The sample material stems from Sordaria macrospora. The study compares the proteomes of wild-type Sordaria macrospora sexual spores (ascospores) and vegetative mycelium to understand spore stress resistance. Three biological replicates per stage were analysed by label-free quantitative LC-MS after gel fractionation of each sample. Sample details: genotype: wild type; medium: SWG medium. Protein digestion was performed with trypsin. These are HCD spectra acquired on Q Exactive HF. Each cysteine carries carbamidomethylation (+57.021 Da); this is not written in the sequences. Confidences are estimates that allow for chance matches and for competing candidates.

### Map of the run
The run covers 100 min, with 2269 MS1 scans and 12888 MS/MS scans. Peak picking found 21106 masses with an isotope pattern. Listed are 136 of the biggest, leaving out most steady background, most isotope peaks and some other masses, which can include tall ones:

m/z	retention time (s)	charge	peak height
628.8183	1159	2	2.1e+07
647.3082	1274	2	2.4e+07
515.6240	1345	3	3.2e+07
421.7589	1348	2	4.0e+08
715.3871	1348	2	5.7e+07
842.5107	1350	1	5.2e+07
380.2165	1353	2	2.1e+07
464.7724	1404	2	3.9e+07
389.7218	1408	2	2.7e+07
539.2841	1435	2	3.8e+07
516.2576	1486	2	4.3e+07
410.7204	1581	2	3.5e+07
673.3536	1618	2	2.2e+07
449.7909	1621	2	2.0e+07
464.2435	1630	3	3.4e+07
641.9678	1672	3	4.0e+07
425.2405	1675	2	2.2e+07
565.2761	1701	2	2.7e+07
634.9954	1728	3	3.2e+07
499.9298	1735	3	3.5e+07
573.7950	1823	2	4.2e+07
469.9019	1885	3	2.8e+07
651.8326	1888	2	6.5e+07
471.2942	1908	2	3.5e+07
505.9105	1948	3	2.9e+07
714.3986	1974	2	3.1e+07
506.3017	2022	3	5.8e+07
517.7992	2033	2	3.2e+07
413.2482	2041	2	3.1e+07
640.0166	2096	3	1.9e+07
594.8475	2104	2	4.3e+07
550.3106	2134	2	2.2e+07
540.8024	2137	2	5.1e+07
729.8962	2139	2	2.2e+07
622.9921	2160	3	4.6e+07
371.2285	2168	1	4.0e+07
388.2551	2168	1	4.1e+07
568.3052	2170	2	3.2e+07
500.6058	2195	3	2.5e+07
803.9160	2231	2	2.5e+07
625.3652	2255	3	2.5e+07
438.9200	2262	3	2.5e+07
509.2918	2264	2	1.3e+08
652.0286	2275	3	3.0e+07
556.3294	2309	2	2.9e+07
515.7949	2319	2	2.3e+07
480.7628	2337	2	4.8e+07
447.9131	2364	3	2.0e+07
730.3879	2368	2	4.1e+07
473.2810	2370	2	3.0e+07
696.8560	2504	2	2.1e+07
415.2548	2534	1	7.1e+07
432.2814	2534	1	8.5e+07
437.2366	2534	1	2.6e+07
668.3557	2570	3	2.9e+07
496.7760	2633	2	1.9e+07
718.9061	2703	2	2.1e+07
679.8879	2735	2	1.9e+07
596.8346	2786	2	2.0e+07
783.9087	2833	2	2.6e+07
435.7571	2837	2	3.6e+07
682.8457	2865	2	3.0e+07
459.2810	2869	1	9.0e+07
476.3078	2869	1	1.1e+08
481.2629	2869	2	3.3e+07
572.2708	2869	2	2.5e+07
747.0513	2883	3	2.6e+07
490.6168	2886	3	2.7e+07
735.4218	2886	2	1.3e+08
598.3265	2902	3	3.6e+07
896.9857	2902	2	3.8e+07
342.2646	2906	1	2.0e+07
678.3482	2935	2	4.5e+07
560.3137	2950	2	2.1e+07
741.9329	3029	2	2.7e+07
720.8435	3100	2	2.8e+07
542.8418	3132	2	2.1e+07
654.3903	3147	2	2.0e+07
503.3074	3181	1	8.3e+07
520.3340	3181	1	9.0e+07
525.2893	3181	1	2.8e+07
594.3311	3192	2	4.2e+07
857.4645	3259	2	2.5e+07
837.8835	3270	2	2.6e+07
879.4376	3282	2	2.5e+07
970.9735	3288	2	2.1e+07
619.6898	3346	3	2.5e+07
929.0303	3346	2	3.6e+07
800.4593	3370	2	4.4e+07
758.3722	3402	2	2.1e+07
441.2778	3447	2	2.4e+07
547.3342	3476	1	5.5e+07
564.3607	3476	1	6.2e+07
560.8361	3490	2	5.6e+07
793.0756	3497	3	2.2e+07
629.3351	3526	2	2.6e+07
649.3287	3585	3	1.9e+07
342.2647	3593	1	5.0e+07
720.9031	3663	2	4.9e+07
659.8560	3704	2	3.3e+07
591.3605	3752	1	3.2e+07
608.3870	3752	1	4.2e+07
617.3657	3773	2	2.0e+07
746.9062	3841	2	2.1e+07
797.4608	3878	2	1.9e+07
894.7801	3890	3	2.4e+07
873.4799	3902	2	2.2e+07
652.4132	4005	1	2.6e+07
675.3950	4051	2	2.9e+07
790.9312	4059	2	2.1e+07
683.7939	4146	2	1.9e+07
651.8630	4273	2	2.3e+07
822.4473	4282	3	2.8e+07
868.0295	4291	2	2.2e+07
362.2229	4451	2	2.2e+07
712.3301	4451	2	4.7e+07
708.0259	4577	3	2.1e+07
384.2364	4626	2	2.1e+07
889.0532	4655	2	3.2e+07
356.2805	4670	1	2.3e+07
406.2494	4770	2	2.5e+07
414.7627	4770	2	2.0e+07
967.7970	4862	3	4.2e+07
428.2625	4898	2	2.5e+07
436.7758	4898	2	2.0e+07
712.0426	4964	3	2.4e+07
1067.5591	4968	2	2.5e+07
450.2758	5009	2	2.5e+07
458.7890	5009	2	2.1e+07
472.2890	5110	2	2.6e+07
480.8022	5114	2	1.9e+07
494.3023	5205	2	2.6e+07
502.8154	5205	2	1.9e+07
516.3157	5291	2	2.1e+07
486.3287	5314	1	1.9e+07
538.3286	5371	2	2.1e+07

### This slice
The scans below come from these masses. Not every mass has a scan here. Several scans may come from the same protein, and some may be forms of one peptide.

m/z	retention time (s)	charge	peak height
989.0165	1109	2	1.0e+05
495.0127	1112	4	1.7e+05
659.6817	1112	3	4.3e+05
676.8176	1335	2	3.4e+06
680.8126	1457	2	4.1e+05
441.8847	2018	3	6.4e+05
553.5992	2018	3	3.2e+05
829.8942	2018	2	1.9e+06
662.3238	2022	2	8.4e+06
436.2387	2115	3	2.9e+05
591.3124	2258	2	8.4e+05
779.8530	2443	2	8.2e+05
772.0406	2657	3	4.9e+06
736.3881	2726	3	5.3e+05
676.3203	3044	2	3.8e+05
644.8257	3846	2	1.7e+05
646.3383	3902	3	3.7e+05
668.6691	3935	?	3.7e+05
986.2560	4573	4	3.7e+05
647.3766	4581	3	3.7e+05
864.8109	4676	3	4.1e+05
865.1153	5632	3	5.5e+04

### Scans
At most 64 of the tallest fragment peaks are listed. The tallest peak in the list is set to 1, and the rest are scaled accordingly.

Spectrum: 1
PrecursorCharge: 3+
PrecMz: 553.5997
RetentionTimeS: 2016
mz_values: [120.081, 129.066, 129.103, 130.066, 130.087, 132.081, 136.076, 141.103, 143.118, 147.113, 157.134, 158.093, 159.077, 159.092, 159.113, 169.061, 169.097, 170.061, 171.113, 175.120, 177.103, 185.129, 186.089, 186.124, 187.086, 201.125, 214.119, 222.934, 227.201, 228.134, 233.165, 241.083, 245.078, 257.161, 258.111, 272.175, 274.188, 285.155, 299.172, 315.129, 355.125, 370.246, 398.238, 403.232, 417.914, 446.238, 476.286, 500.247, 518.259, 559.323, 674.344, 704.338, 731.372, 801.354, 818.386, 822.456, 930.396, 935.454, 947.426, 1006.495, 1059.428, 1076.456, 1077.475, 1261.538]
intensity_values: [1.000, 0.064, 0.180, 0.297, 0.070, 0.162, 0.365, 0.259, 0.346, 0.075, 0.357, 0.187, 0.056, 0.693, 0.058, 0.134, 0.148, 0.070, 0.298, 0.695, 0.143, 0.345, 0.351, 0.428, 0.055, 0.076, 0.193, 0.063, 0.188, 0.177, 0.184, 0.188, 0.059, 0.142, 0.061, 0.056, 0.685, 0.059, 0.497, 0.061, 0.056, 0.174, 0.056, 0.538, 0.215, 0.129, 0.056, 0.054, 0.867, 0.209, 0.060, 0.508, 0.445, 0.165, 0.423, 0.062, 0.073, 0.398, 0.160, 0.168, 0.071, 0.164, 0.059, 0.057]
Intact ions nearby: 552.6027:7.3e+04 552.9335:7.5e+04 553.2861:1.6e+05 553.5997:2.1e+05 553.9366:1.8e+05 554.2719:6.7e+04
Fragment annotation:
y1 +R	175.120
y2 +V	274.188
y3 +E	403.232
y4 +D	518.259
y5 +W	704.338
y6 +N	818.386
y7 +E	947.426
y8 +E	1076.456
y10 +GQ	1261.538
b2 +LA	185.129
b3 +N	299.172
b4 +V	398.238
y1-NH3	158.093
y2-NH3	257.161
y4-H2O	500.247
y6-NH3	801.354
y7-NH3	930.396
y8-NH3	1059.428
a2	157.134
a4	370.246
internal AN	186.089
internal NV-CO	186.124
internal NV	214.119
internal DE	245.078
internal QE	258.111
internal ANV	285.155
internal GQE	315.129
Imm-W	159.092
Candidate sequences:
1. LANVGQEENWDEVR | firm
Protein: Argininosuccinate synthase (SMACR_05724, A0A8S9A3T6)

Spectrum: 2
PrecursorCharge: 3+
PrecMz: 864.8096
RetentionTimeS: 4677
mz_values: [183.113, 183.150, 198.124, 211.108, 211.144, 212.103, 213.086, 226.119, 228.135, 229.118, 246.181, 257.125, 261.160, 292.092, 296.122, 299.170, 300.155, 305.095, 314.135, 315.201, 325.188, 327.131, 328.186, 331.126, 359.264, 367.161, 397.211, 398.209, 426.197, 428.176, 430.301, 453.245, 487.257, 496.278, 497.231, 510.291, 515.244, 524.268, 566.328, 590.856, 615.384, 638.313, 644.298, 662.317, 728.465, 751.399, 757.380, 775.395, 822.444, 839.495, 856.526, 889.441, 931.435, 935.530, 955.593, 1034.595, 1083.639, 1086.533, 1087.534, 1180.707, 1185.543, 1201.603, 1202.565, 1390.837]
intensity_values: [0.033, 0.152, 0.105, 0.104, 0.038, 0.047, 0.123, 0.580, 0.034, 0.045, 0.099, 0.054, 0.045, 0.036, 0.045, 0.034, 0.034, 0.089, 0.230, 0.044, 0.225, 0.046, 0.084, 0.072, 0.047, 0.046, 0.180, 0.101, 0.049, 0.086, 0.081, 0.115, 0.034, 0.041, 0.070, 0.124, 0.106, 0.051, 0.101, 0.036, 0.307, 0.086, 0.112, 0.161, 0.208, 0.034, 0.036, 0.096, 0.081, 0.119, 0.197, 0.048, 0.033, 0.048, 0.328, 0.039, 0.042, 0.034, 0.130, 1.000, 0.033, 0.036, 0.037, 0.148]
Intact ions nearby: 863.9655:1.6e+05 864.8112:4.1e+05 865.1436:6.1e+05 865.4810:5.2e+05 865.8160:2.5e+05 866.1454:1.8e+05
Fragment annotation:
y2 +VK	246.181
y3 +L	359.264
y4 +A	430.301
y6 +GQ	615.384
y7 +L	728.465
y8 +Q	856.526
y9 +V	955.593
y10 +Q	1083.639
y11 +P	1180.707
y11 2+	590.856
y13 +PI	1390.837
b4	331.126
b6 +AL	515.244
b7 +F	662.317
b8 +I	775.395
b9 +N	889.441
b12 +PDT	1202.565
y8-NH3	839.495
b6-H2O	497.231
b7-H2O	644.298
b8-H2O	757.380
b12-NH3	1185.543
internal PI-CO	183.150
internal PQ-CO	198.124
internal PI	211.144
internal NP	212.103
internal PD	213.086
internal PQ	226.119
internal IN	228.135
internal GQA	257.125
internal LF	261.160
internal PDT-H2O	296.122
internal QLG	299.170
internal DAL	300.155
internal PDT	314.135
internal INP	325.188
internal NPD	327.131
internal NPDT	428.176
internal PQVQ	453.245
internal PDTPI	524.268
internal PQVQL	566.328
Candidate sequences:
1. GSADALFINPDTPIPQVQLGQALVK | firm
Protein: Enoyl reductase (ER) domain-containing protein (SMACR_06578, A0A8S8ZW39)

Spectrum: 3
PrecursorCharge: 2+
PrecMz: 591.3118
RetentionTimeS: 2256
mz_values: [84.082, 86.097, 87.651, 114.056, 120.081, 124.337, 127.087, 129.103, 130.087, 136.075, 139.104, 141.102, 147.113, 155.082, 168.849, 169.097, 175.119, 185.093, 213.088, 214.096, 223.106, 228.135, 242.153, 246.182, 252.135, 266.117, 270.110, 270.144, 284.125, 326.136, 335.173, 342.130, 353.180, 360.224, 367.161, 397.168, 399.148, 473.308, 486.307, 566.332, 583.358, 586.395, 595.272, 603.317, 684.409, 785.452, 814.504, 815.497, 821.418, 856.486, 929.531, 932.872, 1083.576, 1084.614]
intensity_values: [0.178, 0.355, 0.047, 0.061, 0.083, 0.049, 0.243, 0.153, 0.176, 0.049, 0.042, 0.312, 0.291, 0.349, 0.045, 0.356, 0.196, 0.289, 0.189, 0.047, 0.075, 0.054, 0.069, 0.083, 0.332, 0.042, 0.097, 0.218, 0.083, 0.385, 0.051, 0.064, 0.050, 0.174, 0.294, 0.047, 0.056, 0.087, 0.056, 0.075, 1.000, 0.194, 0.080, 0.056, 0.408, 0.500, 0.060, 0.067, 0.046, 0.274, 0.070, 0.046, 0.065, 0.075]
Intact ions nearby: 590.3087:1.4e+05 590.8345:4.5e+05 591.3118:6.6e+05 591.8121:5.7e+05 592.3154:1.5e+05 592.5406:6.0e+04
Fragment annotation:
y1 +R	175.119
y4 +PLT	486.307
y5 +P	583.358
y6 +T	684.409
y7 +T	785.452
y8 +A	856.486
b1 +(+42.01)-A	114.056
b3 +DP	326.136
b4 +A	397.168
y5-NH3	566.332
internal PAT-H2O	252.135
internal PAT	270.144
internal DPA	284.125
Imm-L/I	86.097
Candidate sequences:
1. (+42.01)-ADPATTPPLTR | firm
Protein: Tryptophan synthase beta chain-like PALP domain-containing protein (SMACR_03112, A0A8S8ZWL8)

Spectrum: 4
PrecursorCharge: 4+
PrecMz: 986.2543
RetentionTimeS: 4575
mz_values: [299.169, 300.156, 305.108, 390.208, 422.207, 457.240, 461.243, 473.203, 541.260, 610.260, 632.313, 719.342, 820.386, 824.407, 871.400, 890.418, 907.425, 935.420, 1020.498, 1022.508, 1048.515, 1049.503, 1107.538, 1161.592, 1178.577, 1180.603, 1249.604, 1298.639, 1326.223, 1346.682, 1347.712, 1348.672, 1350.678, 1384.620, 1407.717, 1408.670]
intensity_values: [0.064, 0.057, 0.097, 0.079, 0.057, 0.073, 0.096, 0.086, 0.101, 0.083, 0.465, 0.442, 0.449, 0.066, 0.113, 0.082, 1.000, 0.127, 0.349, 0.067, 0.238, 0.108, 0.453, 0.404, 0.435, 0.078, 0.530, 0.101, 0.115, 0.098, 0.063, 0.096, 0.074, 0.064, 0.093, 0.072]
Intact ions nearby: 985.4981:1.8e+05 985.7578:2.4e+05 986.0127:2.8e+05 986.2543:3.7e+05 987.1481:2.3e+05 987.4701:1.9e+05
Fragment annotation:
y3 +TNR	390.208
y4 +A	461.243
y6 +GN	632.313
y8 +TS	820.386
y9 +S	907.425
y10 +L	1020.498
y11 +S	1107.538
y12 +A	1178.577
y13 +A	1249.604
y14 +V	1348.672
b6	719.342
b12	1407.717
internal LGQ	299.169
internal VPPY	457.240
internal PPYD	473.203
internal PPYDH	610.260
Candidate sequences:
1. FVPPYDHPDIILGQGTAALELQSQVAASLSTSGNATNR with an M+3 precursor | tentative
2. FVPPYDHPDIILGQGTAALELQ(+0.98)SQVAASLSTSGNATNR with an M+2 precursor | speculative
3. FVPPYDHPDIILGQ(+0.98)GTAALELQSQVAASLSTSGNATNR with an M+2 precursor | speculative
4. FVPPYDHPDIILGQGTAALELQSQ(+0.98)VAASLSTSGNATNR with an M+2 precursor | speculative
Protein: Tryptophan synthase beta chain-like PALP domain-containing protein (SMACR_03112, A0A8S8ZWL8)

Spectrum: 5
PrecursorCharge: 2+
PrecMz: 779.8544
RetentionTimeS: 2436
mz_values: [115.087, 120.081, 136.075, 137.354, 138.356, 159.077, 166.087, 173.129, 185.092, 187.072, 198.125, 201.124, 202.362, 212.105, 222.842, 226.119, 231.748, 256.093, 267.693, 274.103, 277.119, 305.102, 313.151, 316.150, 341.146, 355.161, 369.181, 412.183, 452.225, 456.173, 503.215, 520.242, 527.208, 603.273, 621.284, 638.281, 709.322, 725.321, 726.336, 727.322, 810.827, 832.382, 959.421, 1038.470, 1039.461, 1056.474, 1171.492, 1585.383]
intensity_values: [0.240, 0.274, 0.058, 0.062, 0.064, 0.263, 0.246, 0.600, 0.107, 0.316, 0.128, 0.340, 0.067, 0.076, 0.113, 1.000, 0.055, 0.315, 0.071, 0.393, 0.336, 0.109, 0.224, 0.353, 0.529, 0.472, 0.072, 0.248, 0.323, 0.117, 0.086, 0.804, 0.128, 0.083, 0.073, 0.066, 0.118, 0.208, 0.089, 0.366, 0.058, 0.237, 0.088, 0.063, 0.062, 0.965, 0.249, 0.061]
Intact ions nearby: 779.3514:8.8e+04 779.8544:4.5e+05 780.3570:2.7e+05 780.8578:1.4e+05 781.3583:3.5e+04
Fragment annotation:
y1 +F	166.087
y4 +PQE	520.242
y5 +T	621.284
y7 +PN	832.382
b2 +TV	201.124
b3 +D	316.150
b7	727.322
b10 +PNT	1039.461
y2-H2O	277.119
y4-NH3	503.215
y5-H2O	603.273
b6-H2O	638.281
b7-H2O	709.322
a2	173.129
internal PNT	313.151
internal DPQ	341.146
internal PQE	355.161
internal PQDA	412.183
internal DPQD	456.173
Imm-F	120.081
Candidate sequences:
1. TVDPQDAPNTPQEF | good
Protein: Argininosuccinate synthase (SMACR_05724, A0A8S9A3T6)

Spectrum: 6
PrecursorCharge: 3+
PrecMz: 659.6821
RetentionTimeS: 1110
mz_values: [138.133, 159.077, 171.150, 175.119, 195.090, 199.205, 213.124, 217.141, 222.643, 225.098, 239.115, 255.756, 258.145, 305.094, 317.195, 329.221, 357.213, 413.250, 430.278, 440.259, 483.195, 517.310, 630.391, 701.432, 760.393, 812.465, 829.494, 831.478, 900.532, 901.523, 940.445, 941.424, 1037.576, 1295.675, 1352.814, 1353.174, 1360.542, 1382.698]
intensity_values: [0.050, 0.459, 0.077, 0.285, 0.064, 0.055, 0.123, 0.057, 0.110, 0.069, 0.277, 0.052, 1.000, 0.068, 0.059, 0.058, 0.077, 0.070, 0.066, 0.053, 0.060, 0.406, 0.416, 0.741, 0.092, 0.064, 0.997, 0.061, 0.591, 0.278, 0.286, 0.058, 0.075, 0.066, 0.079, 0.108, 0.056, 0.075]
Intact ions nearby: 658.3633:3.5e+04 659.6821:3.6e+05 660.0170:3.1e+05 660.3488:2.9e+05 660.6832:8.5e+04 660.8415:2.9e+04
Fragment annotation:
y1 +R	175.119
y3 +AA	317.195
y4 +L	430.278
y5 +S	517.310
y6 +L	630.391
y7 +A	701.432
y8 +Q	829.494
y9 +A	900.532
y10 +H	1037.576
y13 +SGN	1295.675
y14 +S	1382.698
y15 2+ +H	760.393
b2 +TG	159.077
b3 +V	258.145
b4 +V	357.213
b10	940.445
y4-NH3	413.250
y8-NH3	812.465
b5-H2O	440.259
a4	329.221
internal HS	225.098
internal TH	239.115
Candidate sequences:
1. TGVVTHSSGNHAQALSLAAR | firm
Protein: Tryptophan synthase beta chain-like PALP domain-containing protein (SMACR_03112, A0A8S8ZWL8)

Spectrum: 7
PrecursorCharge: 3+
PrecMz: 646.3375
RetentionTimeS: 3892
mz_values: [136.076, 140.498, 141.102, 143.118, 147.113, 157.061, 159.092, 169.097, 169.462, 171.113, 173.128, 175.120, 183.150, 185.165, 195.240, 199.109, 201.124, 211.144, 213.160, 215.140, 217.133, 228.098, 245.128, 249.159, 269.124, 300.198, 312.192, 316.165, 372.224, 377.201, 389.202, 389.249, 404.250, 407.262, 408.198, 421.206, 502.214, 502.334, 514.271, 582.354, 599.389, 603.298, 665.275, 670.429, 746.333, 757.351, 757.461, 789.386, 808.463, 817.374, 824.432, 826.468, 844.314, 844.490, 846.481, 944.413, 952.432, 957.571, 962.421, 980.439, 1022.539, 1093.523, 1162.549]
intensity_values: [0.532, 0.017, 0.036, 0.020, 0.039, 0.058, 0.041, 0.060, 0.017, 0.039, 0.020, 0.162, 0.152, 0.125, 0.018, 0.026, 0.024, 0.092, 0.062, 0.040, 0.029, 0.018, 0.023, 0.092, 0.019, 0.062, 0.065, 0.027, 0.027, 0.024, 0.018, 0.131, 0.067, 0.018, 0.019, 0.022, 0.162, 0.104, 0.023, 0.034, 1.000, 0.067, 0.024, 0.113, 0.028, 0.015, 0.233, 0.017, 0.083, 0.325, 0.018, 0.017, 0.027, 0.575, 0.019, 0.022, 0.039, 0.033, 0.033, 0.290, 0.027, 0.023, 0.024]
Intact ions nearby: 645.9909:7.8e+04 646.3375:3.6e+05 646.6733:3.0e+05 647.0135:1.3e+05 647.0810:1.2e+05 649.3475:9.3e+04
Fragment annotation:
y1 +R	175.120
y3 +TL	389.249
y4 +L	502.334
y5 +P	599.389
y5 2+	300.198
y6 +A	670.429
y7 +S	757.461
y8 +S	844.490
y9 +L	957.571
b2 +AP	169.097
b3 +F	316.165
b5 +PT	514.271
b8 +STD	817.374
b9 +Y	980.439
b10 +L	1093.523
y3-NH3	372.224
y5-NH3	582.354
y8-H2O	826.468
b9-H2O	962.421
b11-H2O	1162.549
a2	141.102
internal PT-CO	171.113
internal LS-CO	173.128
internal PL-CO	183.150
internal PT	199.109
internal LS	201.124
internal PL	211.144
internal LT	215.140
internal PF-CO	217.133
internal PF	245.128
internal PLT	312.192
internal PTSTD	502.214
internal PTSTDY	665.275
Imm-Y	136.076
Candidate sequences:
1. APFPTSTDYLSSAPLTLR | firm
Protein: Scavenger mRNA decapping enzyme (SMACR_07057, A0A8S8ZF18)

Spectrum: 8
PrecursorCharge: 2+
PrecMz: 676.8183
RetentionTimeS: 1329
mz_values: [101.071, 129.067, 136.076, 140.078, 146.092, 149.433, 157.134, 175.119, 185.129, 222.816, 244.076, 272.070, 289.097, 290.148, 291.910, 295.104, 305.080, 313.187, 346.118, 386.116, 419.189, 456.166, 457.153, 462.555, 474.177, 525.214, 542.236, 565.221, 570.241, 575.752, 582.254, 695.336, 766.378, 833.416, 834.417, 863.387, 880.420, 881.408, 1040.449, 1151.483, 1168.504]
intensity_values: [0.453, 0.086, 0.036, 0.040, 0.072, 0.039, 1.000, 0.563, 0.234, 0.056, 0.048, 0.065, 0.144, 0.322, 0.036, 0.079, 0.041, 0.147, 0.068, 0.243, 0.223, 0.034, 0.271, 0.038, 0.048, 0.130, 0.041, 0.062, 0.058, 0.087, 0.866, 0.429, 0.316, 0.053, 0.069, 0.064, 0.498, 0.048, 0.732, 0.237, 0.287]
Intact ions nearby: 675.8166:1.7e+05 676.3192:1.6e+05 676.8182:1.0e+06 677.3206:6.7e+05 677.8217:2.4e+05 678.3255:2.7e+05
Fragment annotation:
y1 +R	175.119
y2 +D	290.148
y3 +E	419.189
y4 +Y	582.254
y5 +I	695.336
y6 +A	766.378
y7 +N	880.420
y8 +C	1040.449
y9 +Q	1168.504
b2 +AI	185.129
b3 +Q	313.187
y4-NH3	565.221
y7-NH3	863.387
y9-NH3	1151.483
y9-H2O 2+	575.752
b5-NH3	570.241
a2	157.134
internal QC	289.097
internal CNA	346.118
internal QCNA	474.177
Imm-Q	101.071
Imm-Y	136.076
Candidate sequences:
1. AIQCNAIYEDR | firm
Protein: Argininosuccinate synthase (SMACR_05724, A0A8S9A3T6)

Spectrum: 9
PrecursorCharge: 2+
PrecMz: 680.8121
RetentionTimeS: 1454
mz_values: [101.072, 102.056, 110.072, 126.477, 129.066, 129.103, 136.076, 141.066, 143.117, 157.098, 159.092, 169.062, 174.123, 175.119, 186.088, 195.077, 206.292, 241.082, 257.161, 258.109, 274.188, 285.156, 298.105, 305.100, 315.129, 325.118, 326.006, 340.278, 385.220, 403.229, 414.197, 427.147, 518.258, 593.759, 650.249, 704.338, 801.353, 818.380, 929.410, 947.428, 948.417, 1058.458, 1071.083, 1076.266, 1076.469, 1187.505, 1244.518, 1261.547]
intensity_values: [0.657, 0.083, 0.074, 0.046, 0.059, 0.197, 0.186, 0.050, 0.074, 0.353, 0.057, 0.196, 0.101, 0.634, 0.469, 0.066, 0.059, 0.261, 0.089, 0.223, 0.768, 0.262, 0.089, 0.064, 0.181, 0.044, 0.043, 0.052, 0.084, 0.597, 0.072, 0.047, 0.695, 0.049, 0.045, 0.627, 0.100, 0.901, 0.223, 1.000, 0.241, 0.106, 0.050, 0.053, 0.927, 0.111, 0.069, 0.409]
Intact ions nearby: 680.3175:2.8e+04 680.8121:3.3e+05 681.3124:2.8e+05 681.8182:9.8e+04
Relative to scan 1, the neutral mass is about 298.17 Da lighter. Shared peaks include scan 1's y2, y3, y4, y5, y6, y7, y8 and y10.
Fragment annotation:
y1 +R	175.119
y2 +V	274.188
y3 +E	403.229
y4 +D	518.258
y5 +W	704.338
y6 +N	818.380
y7 +E	947.428
y8 +E	1076.469
y10 +GQ	1261.547
b2 +VG	157.098
b3 +Q	285.156
b4 +E	414.197
y3-H2O	385.220
y6-NH3	801.353
y7-H2O	929.410
y8-H2O	1058.458
y9-NH3	1187.505
y9-H2O 2+	593.759
y10-NH3	1244.518
a2	129.103
a3	257.161
internal GQ	186.088
internal QE	258.109
internal GQE	315.129
Imm-Q	101.072
Imm-E	102.056
Imm-W	159.092
Candidate sequences:
1. VGQEENWDEVR | firm
Protein: Argininosuccinate synthase (SMACR_05724, A0A8S9A3T6)

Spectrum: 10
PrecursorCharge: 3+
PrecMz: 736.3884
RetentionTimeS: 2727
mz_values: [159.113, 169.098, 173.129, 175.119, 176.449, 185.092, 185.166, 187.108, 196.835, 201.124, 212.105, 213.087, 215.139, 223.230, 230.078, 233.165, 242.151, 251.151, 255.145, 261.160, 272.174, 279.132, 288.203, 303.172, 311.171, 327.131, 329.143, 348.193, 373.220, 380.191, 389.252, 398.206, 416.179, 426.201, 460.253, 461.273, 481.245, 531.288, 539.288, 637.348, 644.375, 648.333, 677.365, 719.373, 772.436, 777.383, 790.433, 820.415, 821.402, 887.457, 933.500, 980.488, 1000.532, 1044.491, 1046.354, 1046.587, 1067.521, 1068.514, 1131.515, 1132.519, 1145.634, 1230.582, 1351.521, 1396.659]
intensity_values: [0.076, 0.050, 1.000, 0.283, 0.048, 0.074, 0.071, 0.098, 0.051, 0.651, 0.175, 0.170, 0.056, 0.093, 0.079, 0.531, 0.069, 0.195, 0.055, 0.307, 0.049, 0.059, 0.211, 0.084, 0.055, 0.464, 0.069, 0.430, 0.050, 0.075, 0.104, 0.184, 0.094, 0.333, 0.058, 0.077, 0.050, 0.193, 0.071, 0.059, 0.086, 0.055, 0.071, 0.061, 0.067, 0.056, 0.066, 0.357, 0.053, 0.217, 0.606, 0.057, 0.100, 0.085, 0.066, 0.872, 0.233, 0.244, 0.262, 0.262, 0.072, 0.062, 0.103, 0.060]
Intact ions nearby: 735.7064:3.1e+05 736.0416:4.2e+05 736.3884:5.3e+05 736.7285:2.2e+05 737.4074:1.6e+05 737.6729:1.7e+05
Fragment annotation:
y1 +R	175.119
y2 +P	272.174
y3 +T	373.220
y4 +S	460.253
y5 +A	531.288
y6 +L	644.375
y7 +Q	772.436
y8 +D	887.457
y9 +L	1000.532
b2 +IH	251.151
b3 +E	380.191
b4 +T	481.245
b6 +PV	677.365
b7 +L	790.433
y2-NH3	255.145
Candidate sequences:
1. IHETPVLTNTTLDQLASTPR | good
Protein: Tryptophan synthase beta chain-like PALP domain-containing protein (SMACR_03112, A0A8S8ZWL8)

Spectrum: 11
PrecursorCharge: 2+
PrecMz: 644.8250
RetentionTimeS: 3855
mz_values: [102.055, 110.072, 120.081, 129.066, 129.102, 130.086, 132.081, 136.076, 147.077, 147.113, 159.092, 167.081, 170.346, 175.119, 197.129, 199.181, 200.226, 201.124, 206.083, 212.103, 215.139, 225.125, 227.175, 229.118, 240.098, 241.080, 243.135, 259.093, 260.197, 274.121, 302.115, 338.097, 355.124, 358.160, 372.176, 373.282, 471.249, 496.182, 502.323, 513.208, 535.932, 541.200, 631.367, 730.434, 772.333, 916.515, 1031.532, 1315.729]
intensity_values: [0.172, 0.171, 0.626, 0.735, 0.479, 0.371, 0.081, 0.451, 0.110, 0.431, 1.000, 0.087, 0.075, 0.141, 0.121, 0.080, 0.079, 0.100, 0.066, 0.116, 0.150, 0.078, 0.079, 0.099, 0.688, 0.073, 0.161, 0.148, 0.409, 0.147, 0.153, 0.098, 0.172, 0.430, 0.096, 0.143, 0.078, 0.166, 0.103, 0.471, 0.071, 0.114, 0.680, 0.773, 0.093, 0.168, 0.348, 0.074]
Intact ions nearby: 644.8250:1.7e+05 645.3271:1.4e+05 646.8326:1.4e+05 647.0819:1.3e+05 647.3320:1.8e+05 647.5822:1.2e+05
Fragment annotation:
y1 +K	147.113
y2 +L	260.197
y3 +I	373.282
y4 +E	502.323
y5 +E	631.367
y6 +V	730.434
y7 +W	916.515
y8 +D	1031.532
y1-H2O	129.102
y1-NH3	130.086
b2-H2O	240.098
b2-NH3	241.080
b3-H2O	355.124
b4-H2O	541.200
a1	102.055
internal IL-CO	199.181
internal VE-CO	201.124
internal EI-CO	215.139
internal EI-H2O	225.125
internal IL	227.175
internal VE	229.118
internal EI	243.135
internal EE	259.093
internal DW-CO	274.121
internal DW	302.115
internal VEE	358.160
internal EEI	372.176
Imm-W	159.092
Candidate sequences:
1. EQDWVEEILK | firm
Protein: Enoyl reductase (ER) domain-containing protein (SMACR_06578, A0A8S8ZW39)

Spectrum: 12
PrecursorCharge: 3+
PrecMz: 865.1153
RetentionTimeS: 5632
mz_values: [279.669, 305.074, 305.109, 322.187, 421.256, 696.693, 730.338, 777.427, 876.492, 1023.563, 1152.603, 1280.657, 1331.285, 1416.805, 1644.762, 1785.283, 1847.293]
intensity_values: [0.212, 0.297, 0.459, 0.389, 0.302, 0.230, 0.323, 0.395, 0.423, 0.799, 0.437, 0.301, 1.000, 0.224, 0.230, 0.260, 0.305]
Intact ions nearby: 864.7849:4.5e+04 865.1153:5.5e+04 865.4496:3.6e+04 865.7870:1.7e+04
Fragment annotation:
y2 +FR	322.187
y3 +V	421.256
y6 +DQI	777.427
y7 +V	876.492
y8 +F	1023.563
y9 +E	1152.603
y10 +Q	1280.657
b7	730.338
Candidate sequences:
1. LGAEEMVILDLQQEFVDQIVFR with an M+1 precursor | tentative
2. LGAEEMVILDLQ(+0.98)QEFVDQIVFR | tentative
Protein: Argininosuccinate synthase (SMACR_05724, A0A8S9A3T6)

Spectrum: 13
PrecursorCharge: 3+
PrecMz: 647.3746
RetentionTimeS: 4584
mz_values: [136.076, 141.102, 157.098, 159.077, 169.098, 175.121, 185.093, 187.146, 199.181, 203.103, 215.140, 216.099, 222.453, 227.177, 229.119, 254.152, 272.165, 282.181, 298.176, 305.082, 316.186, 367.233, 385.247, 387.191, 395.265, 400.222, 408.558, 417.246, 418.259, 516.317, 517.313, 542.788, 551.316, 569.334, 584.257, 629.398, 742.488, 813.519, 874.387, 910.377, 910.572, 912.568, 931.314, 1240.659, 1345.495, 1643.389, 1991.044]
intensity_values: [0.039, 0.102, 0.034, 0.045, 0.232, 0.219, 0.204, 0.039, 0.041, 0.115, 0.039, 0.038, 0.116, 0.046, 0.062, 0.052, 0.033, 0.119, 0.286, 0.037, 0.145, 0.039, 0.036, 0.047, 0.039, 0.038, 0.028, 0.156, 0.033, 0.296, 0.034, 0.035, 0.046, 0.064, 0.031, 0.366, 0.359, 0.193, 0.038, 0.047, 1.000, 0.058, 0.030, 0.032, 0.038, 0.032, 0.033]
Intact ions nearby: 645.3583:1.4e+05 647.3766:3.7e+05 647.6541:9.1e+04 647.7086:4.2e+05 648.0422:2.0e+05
Fragment annotation:
y1 +R	175.121
y3 +LE	417.246
y4 +V	516.317
y5 +L	629.398
y6 +L	742.488
y7 +A	813.519
y8 +P	910.572
b2 +TT	203.103
b3 +L	316.186
y3-NH3	400.222
b2-H2O	185.093
b3-H2O	298.176
b6-H2O	569.334
internal PA-CO	141.102
internal GT	159.077
internal PA	169.098
internal TL-CO	187.146
internal LL-CO	199.181
internal TL	215.140
internal SQ	216.099
internal LL	227.177
internal ID	229.119
internal PAL	282.181
internal TLLG	385.247
internal GTID	387.191
internal PALL	395.265
Candidate sequences:
1. TTLLGTIDSQPALLVLER | firm
Protein: Scavenger mRNA decapping enzyme (SMACR_07057, A0A8S8ZF18)

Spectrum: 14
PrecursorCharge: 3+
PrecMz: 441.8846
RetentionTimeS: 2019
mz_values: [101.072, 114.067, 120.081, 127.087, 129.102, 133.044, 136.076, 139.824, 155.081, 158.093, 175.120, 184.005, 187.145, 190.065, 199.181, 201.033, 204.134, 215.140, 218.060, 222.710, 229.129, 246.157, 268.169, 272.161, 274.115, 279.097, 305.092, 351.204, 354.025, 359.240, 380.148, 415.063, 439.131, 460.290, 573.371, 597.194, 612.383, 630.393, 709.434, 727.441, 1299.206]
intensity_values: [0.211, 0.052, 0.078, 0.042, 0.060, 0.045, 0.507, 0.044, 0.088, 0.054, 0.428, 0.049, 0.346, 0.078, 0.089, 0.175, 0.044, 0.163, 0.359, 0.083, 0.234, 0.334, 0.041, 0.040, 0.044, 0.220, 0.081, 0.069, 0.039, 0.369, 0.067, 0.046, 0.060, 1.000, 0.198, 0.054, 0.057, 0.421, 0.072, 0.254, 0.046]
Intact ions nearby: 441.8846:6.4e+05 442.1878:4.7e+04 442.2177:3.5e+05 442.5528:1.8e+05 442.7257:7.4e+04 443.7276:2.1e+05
Fragment annotation:
y1 +R	175.120
y2 +A	246.157
y3 +I	359.240
y4 +T	460.290
y5 +L	573.371
y6 +G	630.393
y7 +P	727.441
b2 +GC	218.060
b5 +YDT	597.194
y1-NH3	158.093
y2-NH3	229.129
y6-H2O	612.383
y7-H2O	709.434
a2	190.065
internal PG-CO	127.087
internal PG	155.081
internal LT-CO	187.145
internal LT	215.140
internal GLT	272.161
internal YD	279.097
internal YDT	380.148
internal CYD	439.131
Imm-C(cam)	133.044
Imm-Y	136.076
Candidate sequences:
1. GCYDTPGLTIAR | firm
Protein: Argininosuccinate synthase (SMACR_05724, A0A8S9A3T6)

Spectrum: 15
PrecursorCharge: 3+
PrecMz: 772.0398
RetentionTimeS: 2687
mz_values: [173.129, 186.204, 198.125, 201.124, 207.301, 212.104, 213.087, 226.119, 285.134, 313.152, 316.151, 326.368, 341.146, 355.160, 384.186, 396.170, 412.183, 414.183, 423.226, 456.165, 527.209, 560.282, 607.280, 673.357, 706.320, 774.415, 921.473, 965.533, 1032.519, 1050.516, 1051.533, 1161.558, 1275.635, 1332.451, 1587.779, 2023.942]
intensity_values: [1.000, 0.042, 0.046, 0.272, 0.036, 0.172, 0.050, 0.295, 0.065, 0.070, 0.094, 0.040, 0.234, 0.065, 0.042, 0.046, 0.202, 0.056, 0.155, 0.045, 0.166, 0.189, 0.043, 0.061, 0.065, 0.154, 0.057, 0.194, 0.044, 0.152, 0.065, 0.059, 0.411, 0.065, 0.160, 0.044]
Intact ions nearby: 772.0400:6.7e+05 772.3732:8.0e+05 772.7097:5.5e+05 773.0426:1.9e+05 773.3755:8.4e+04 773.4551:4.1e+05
Against scan 5, the neutral mass is about 755.40 Da heavier. The peaks in common include that scan's b2 and b3. Shifted by that mass: scan 5's y1 to 921.473 (y7 here), y4 to 1275.635 (y10 here), y7 to 1587.779 (y13 here).
Fragment annotation:
y3 +FEK	423.226
y4 +H	560.282
y5 +I	673.357
y6 +T	774.415
y7 +F	921.473
y8 +E	1050.516
y10 +PQ	1275.635
y13 +PNT	1587.779
b2 +TV	201.124
b3 +D	316.151
y8-H2O	1032.519
y9-NH3	1161.558
a2	173.129
internal PQ-CO	198.125
internal PN	212.104
internal DP	213.087
internal PQ	226.119
internal HF	285.134
internal PNT	313.152
internal DPQ	341.146
internal PQE	355.160
internal APNT	384.186
internal PQDA	412.183
Candidate sequences:
1. TVDPQDAPNTPQEFTIHFEK | firm
Protein: Argininosuccinate synthase (SMACR_05724, A0A8S9A3T6)

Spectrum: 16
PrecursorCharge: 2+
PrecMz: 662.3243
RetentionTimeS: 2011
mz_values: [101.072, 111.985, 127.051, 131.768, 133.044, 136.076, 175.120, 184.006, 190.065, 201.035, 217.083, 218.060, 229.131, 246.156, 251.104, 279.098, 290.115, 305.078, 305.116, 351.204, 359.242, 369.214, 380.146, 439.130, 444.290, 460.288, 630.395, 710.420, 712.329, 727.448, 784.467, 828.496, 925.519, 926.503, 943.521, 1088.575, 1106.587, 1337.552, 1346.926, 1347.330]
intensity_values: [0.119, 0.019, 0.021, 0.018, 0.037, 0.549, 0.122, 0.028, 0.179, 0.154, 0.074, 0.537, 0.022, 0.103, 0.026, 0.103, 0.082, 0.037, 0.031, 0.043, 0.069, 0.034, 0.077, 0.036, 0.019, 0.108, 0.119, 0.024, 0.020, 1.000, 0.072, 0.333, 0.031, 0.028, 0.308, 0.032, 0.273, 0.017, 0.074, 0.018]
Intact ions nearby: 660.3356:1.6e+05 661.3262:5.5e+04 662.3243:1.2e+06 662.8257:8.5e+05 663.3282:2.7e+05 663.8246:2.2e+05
Same neutral mass as scan 14, at another charge and at about the same time. Recurring here: that scan's b2, y1, y2, y3, y4, y6 and y7.
Fragment annotation:
y1 +R	175.120
y2 +A	246.156
y3 +I	359.242
y4 +T	460.288
y6 +GL	630.395
y7 +P	727.448
y8 +T	828.496
y9 +D	943.521
y10 +Y	1106.587
b2 +GC	218.060
y2-NH3	229.131
y7-NH3	710.420
y9-H2O	925.519
y9-NH3	926.503
y10-H2O	1088.575
a2	190.065
internal DT	217.083
internal YD-CO	251.104
internal YD	279.098
internal TPGL	369.214
internal YDT	380.146
internal CYD	439.130
Imm-C(cam)	133.044
Imm-Y	136.076
Candidate sequences:
1. GCYDTPGLTIAR | firm
Protein: Argininosuccinate synthase (SMACR_05724, A0A8S9A3T6)

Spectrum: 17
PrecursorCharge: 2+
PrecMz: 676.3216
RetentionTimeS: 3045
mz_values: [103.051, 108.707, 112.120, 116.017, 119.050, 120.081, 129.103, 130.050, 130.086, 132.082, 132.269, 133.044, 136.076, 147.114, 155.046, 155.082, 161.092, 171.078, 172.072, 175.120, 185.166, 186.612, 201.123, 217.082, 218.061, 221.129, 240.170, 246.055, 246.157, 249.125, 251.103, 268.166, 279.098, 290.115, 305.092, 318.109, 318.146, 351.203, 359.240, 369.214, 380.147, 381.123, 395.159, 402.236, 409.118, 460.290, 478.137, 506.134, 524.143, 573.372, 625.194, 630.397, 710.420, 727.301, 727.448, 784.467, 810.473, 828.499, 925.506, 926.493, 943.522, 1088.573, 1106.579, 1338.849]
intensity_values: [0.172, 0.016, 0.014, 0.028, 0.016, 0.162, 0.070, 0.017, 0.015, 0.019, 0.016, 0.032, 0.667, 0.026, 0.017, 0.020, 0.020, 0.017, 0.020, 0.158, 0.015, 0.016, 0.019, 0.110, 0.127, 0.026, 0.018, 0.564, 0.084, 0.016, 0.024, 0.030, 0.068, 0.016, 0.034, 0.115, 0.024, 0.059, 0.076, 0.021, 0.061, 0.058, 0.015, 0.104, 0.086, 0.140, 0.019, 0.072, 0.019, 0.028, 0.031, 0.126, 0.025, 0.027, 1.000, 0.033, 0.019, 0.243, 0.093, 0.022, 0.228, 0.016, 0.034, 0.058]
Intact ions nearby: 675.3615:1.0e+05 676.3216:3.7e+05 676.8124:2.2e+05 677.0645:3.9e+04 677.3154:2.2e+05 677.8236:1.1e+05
Against scan 16, this peptide measures about 27.99 Da heavier. Recurring here: that scan's y2, y3, y4, y6, y7, y8, y9 and y10. Moved by the same mass: scan 16's b2 to 246.055.
Fragment annotation:
y1 +R	175.120
y2 +A	246.157
y3 +I	359.240
y4 +T	460.290
y5 +L	573.372
y6 +G	630.397
y7 +P	727.448
y8 +T	828.499
y9 +D	943.522
y10 +Y	1106.579
b2 +(+27.99)-GC	246.055
b3 +Y	409.118
b4 +D	524.143
b5 +T	625.194
y7-NH3	710.420
y9-H2O	925.506
y9-NH3	926.493
y10-H2O	1088.573
b4-H2O	506.134
a2	218.061
a3	381.123
internal PG	155.082
internal DT	217.082
internal YD-CO	251.103
internal PGL	268.166
internal YD	279.098
internal TPGL	369.214
internal YDT	380.147
Imm-C(cam)	133.044
Imm-Y	136.076
Candidate sequences:
1. (+27.99)-GCYDTPGLTIAR | good
Protein: Argininosuccinate synthase (SMACR_05724, A0A8S9A3T6)

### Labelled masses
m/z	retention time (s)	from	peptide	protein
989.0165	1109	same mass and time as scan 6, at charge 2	TGVVTHSSGNHAQALSLAAR	Tryptophan synthase beta chain-like PALP domain-containing protein (A0A8S8ZWL8)
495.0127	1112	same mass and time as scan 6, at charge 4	TGVVTHSSGNHAQALSLAAR	Tryptophan synthase beta chain-like PALP domain-containing protein (A0A8S8ZWL8)
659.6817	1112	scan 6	TGVVTHSSGNHAQALSLAAR	Tryptophan synthase beta chain-like PALP domain-containing protein (A0A8S8ZWL8)
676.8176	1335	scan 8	AIQCNAIYEDR	Argininosuccinate synthase (A0A8S9A3T6)
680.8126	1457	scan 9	VGQEENWDEVR	Argininosuccinate synthase (A0A8S9A3T6)
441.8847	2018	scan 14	GCYDTPGLTIAR	Argininosuccinate synthase (A0A8S9A3T6)
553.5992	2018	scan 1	LANVGQEENWDEVR	Argininosuccinate synthase (A0A8S9A3T6)
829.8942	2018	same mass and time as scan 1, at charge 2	LANVGQEENWDEVR	Argininosuccinate synthase (A0A8S9A3T6)
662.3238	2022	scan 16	GCYDTPGLTIAR	Argininosuccinate synthase (A0A8S9A3T6)
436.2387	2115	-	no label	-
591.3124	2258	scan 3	(+42.01)-ADPATTPPLTR	Tryptophan synthase beta chain-like PALP domain-containing protein (A0A8S8ZWL8)
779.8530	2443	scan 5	TVDPQDAPNTPQEF	Argininosuccinate synthase (A0A8S9A3T6)
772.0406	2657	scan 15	TVDPQDAPNTPQEFTIHFEK	Argininosuccinate synthase (A0A8S9A3T6)
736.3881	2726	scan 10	IHETPVLTNTTLDQLASTPR	Tryptophan synthase beta chain-like PALP domain-containing protein (A0A8S8ZWL8)
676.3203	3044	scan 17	(+27.99)-GCYDTPGLTIAR	Argininosuccinate synthase (A0A8S9A3T6)
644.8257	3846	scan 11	EQDWVEEILK	Enoyl reductase (ER) domain-containing protein (A0A8S8ZW39)
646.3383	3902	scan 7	APFPTSTDYLSSAPLTLR	Scavenger mRNA decapping enzyme (A0A8S8ZF18)
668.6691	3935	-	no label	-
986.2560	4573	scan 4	FVPPYDHPDIILGQGTAALELQSQVAASLSTSGNATNR with an M+3 precursor (uncertain)	Tryptophan synthase beta chain-like PALP domain-containing protein (A0A8S8ZWL8)
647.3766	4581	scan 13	TTLLGTIDSQPALLVLER	Scavenger mRNA decapping enzyme (A0A8S8ZF18)
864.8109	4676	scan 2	GSADALFINPDTPIPQVQLGQALVK	Enoyl reductase (ER) domain-containing protein (A0A8S8ZW39)
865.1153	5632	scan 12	LGAEEMVILDLQQEFVDQIVFR with an M+1 precursor (uncertain)	Argininosuccinate synthase (A0A8S9A3T6)

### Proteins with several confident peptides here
- Scans 1, 5, 8, 9, 12, 14, 15, 16 and 17: 7 peptides of Argininosuccinate synthase (SMACR_05724, A0A8S9A3T6). These scans cover residues 40-53, 59-91, 215-234 and 283-294 of its 421 residues.
- Scans 2 and 11: 2 peptides of Enoyl reductase (ER) domain-containing protein (SMACR_06578, A0A8S8ZW39). These scans cover residues 41-65 and 230-239 of its 363 residues.
- Scans 3, 4, 6 and 10: 4 peptides of Tryptophan synthase beta chain-like PALP domain-containing protein (SMACR_03112, A0A8S8ZWL8). These scans cover residues 2-12, 26-45, 105-124 and 178-215 of its 383 residues.
- Scans 7 and 13: 2 peptides of Scavenger mRNA decapping enzyme (SMACR_07057, A0A8S8ZF18). These scans cover residues 30-65 of its 326 residues.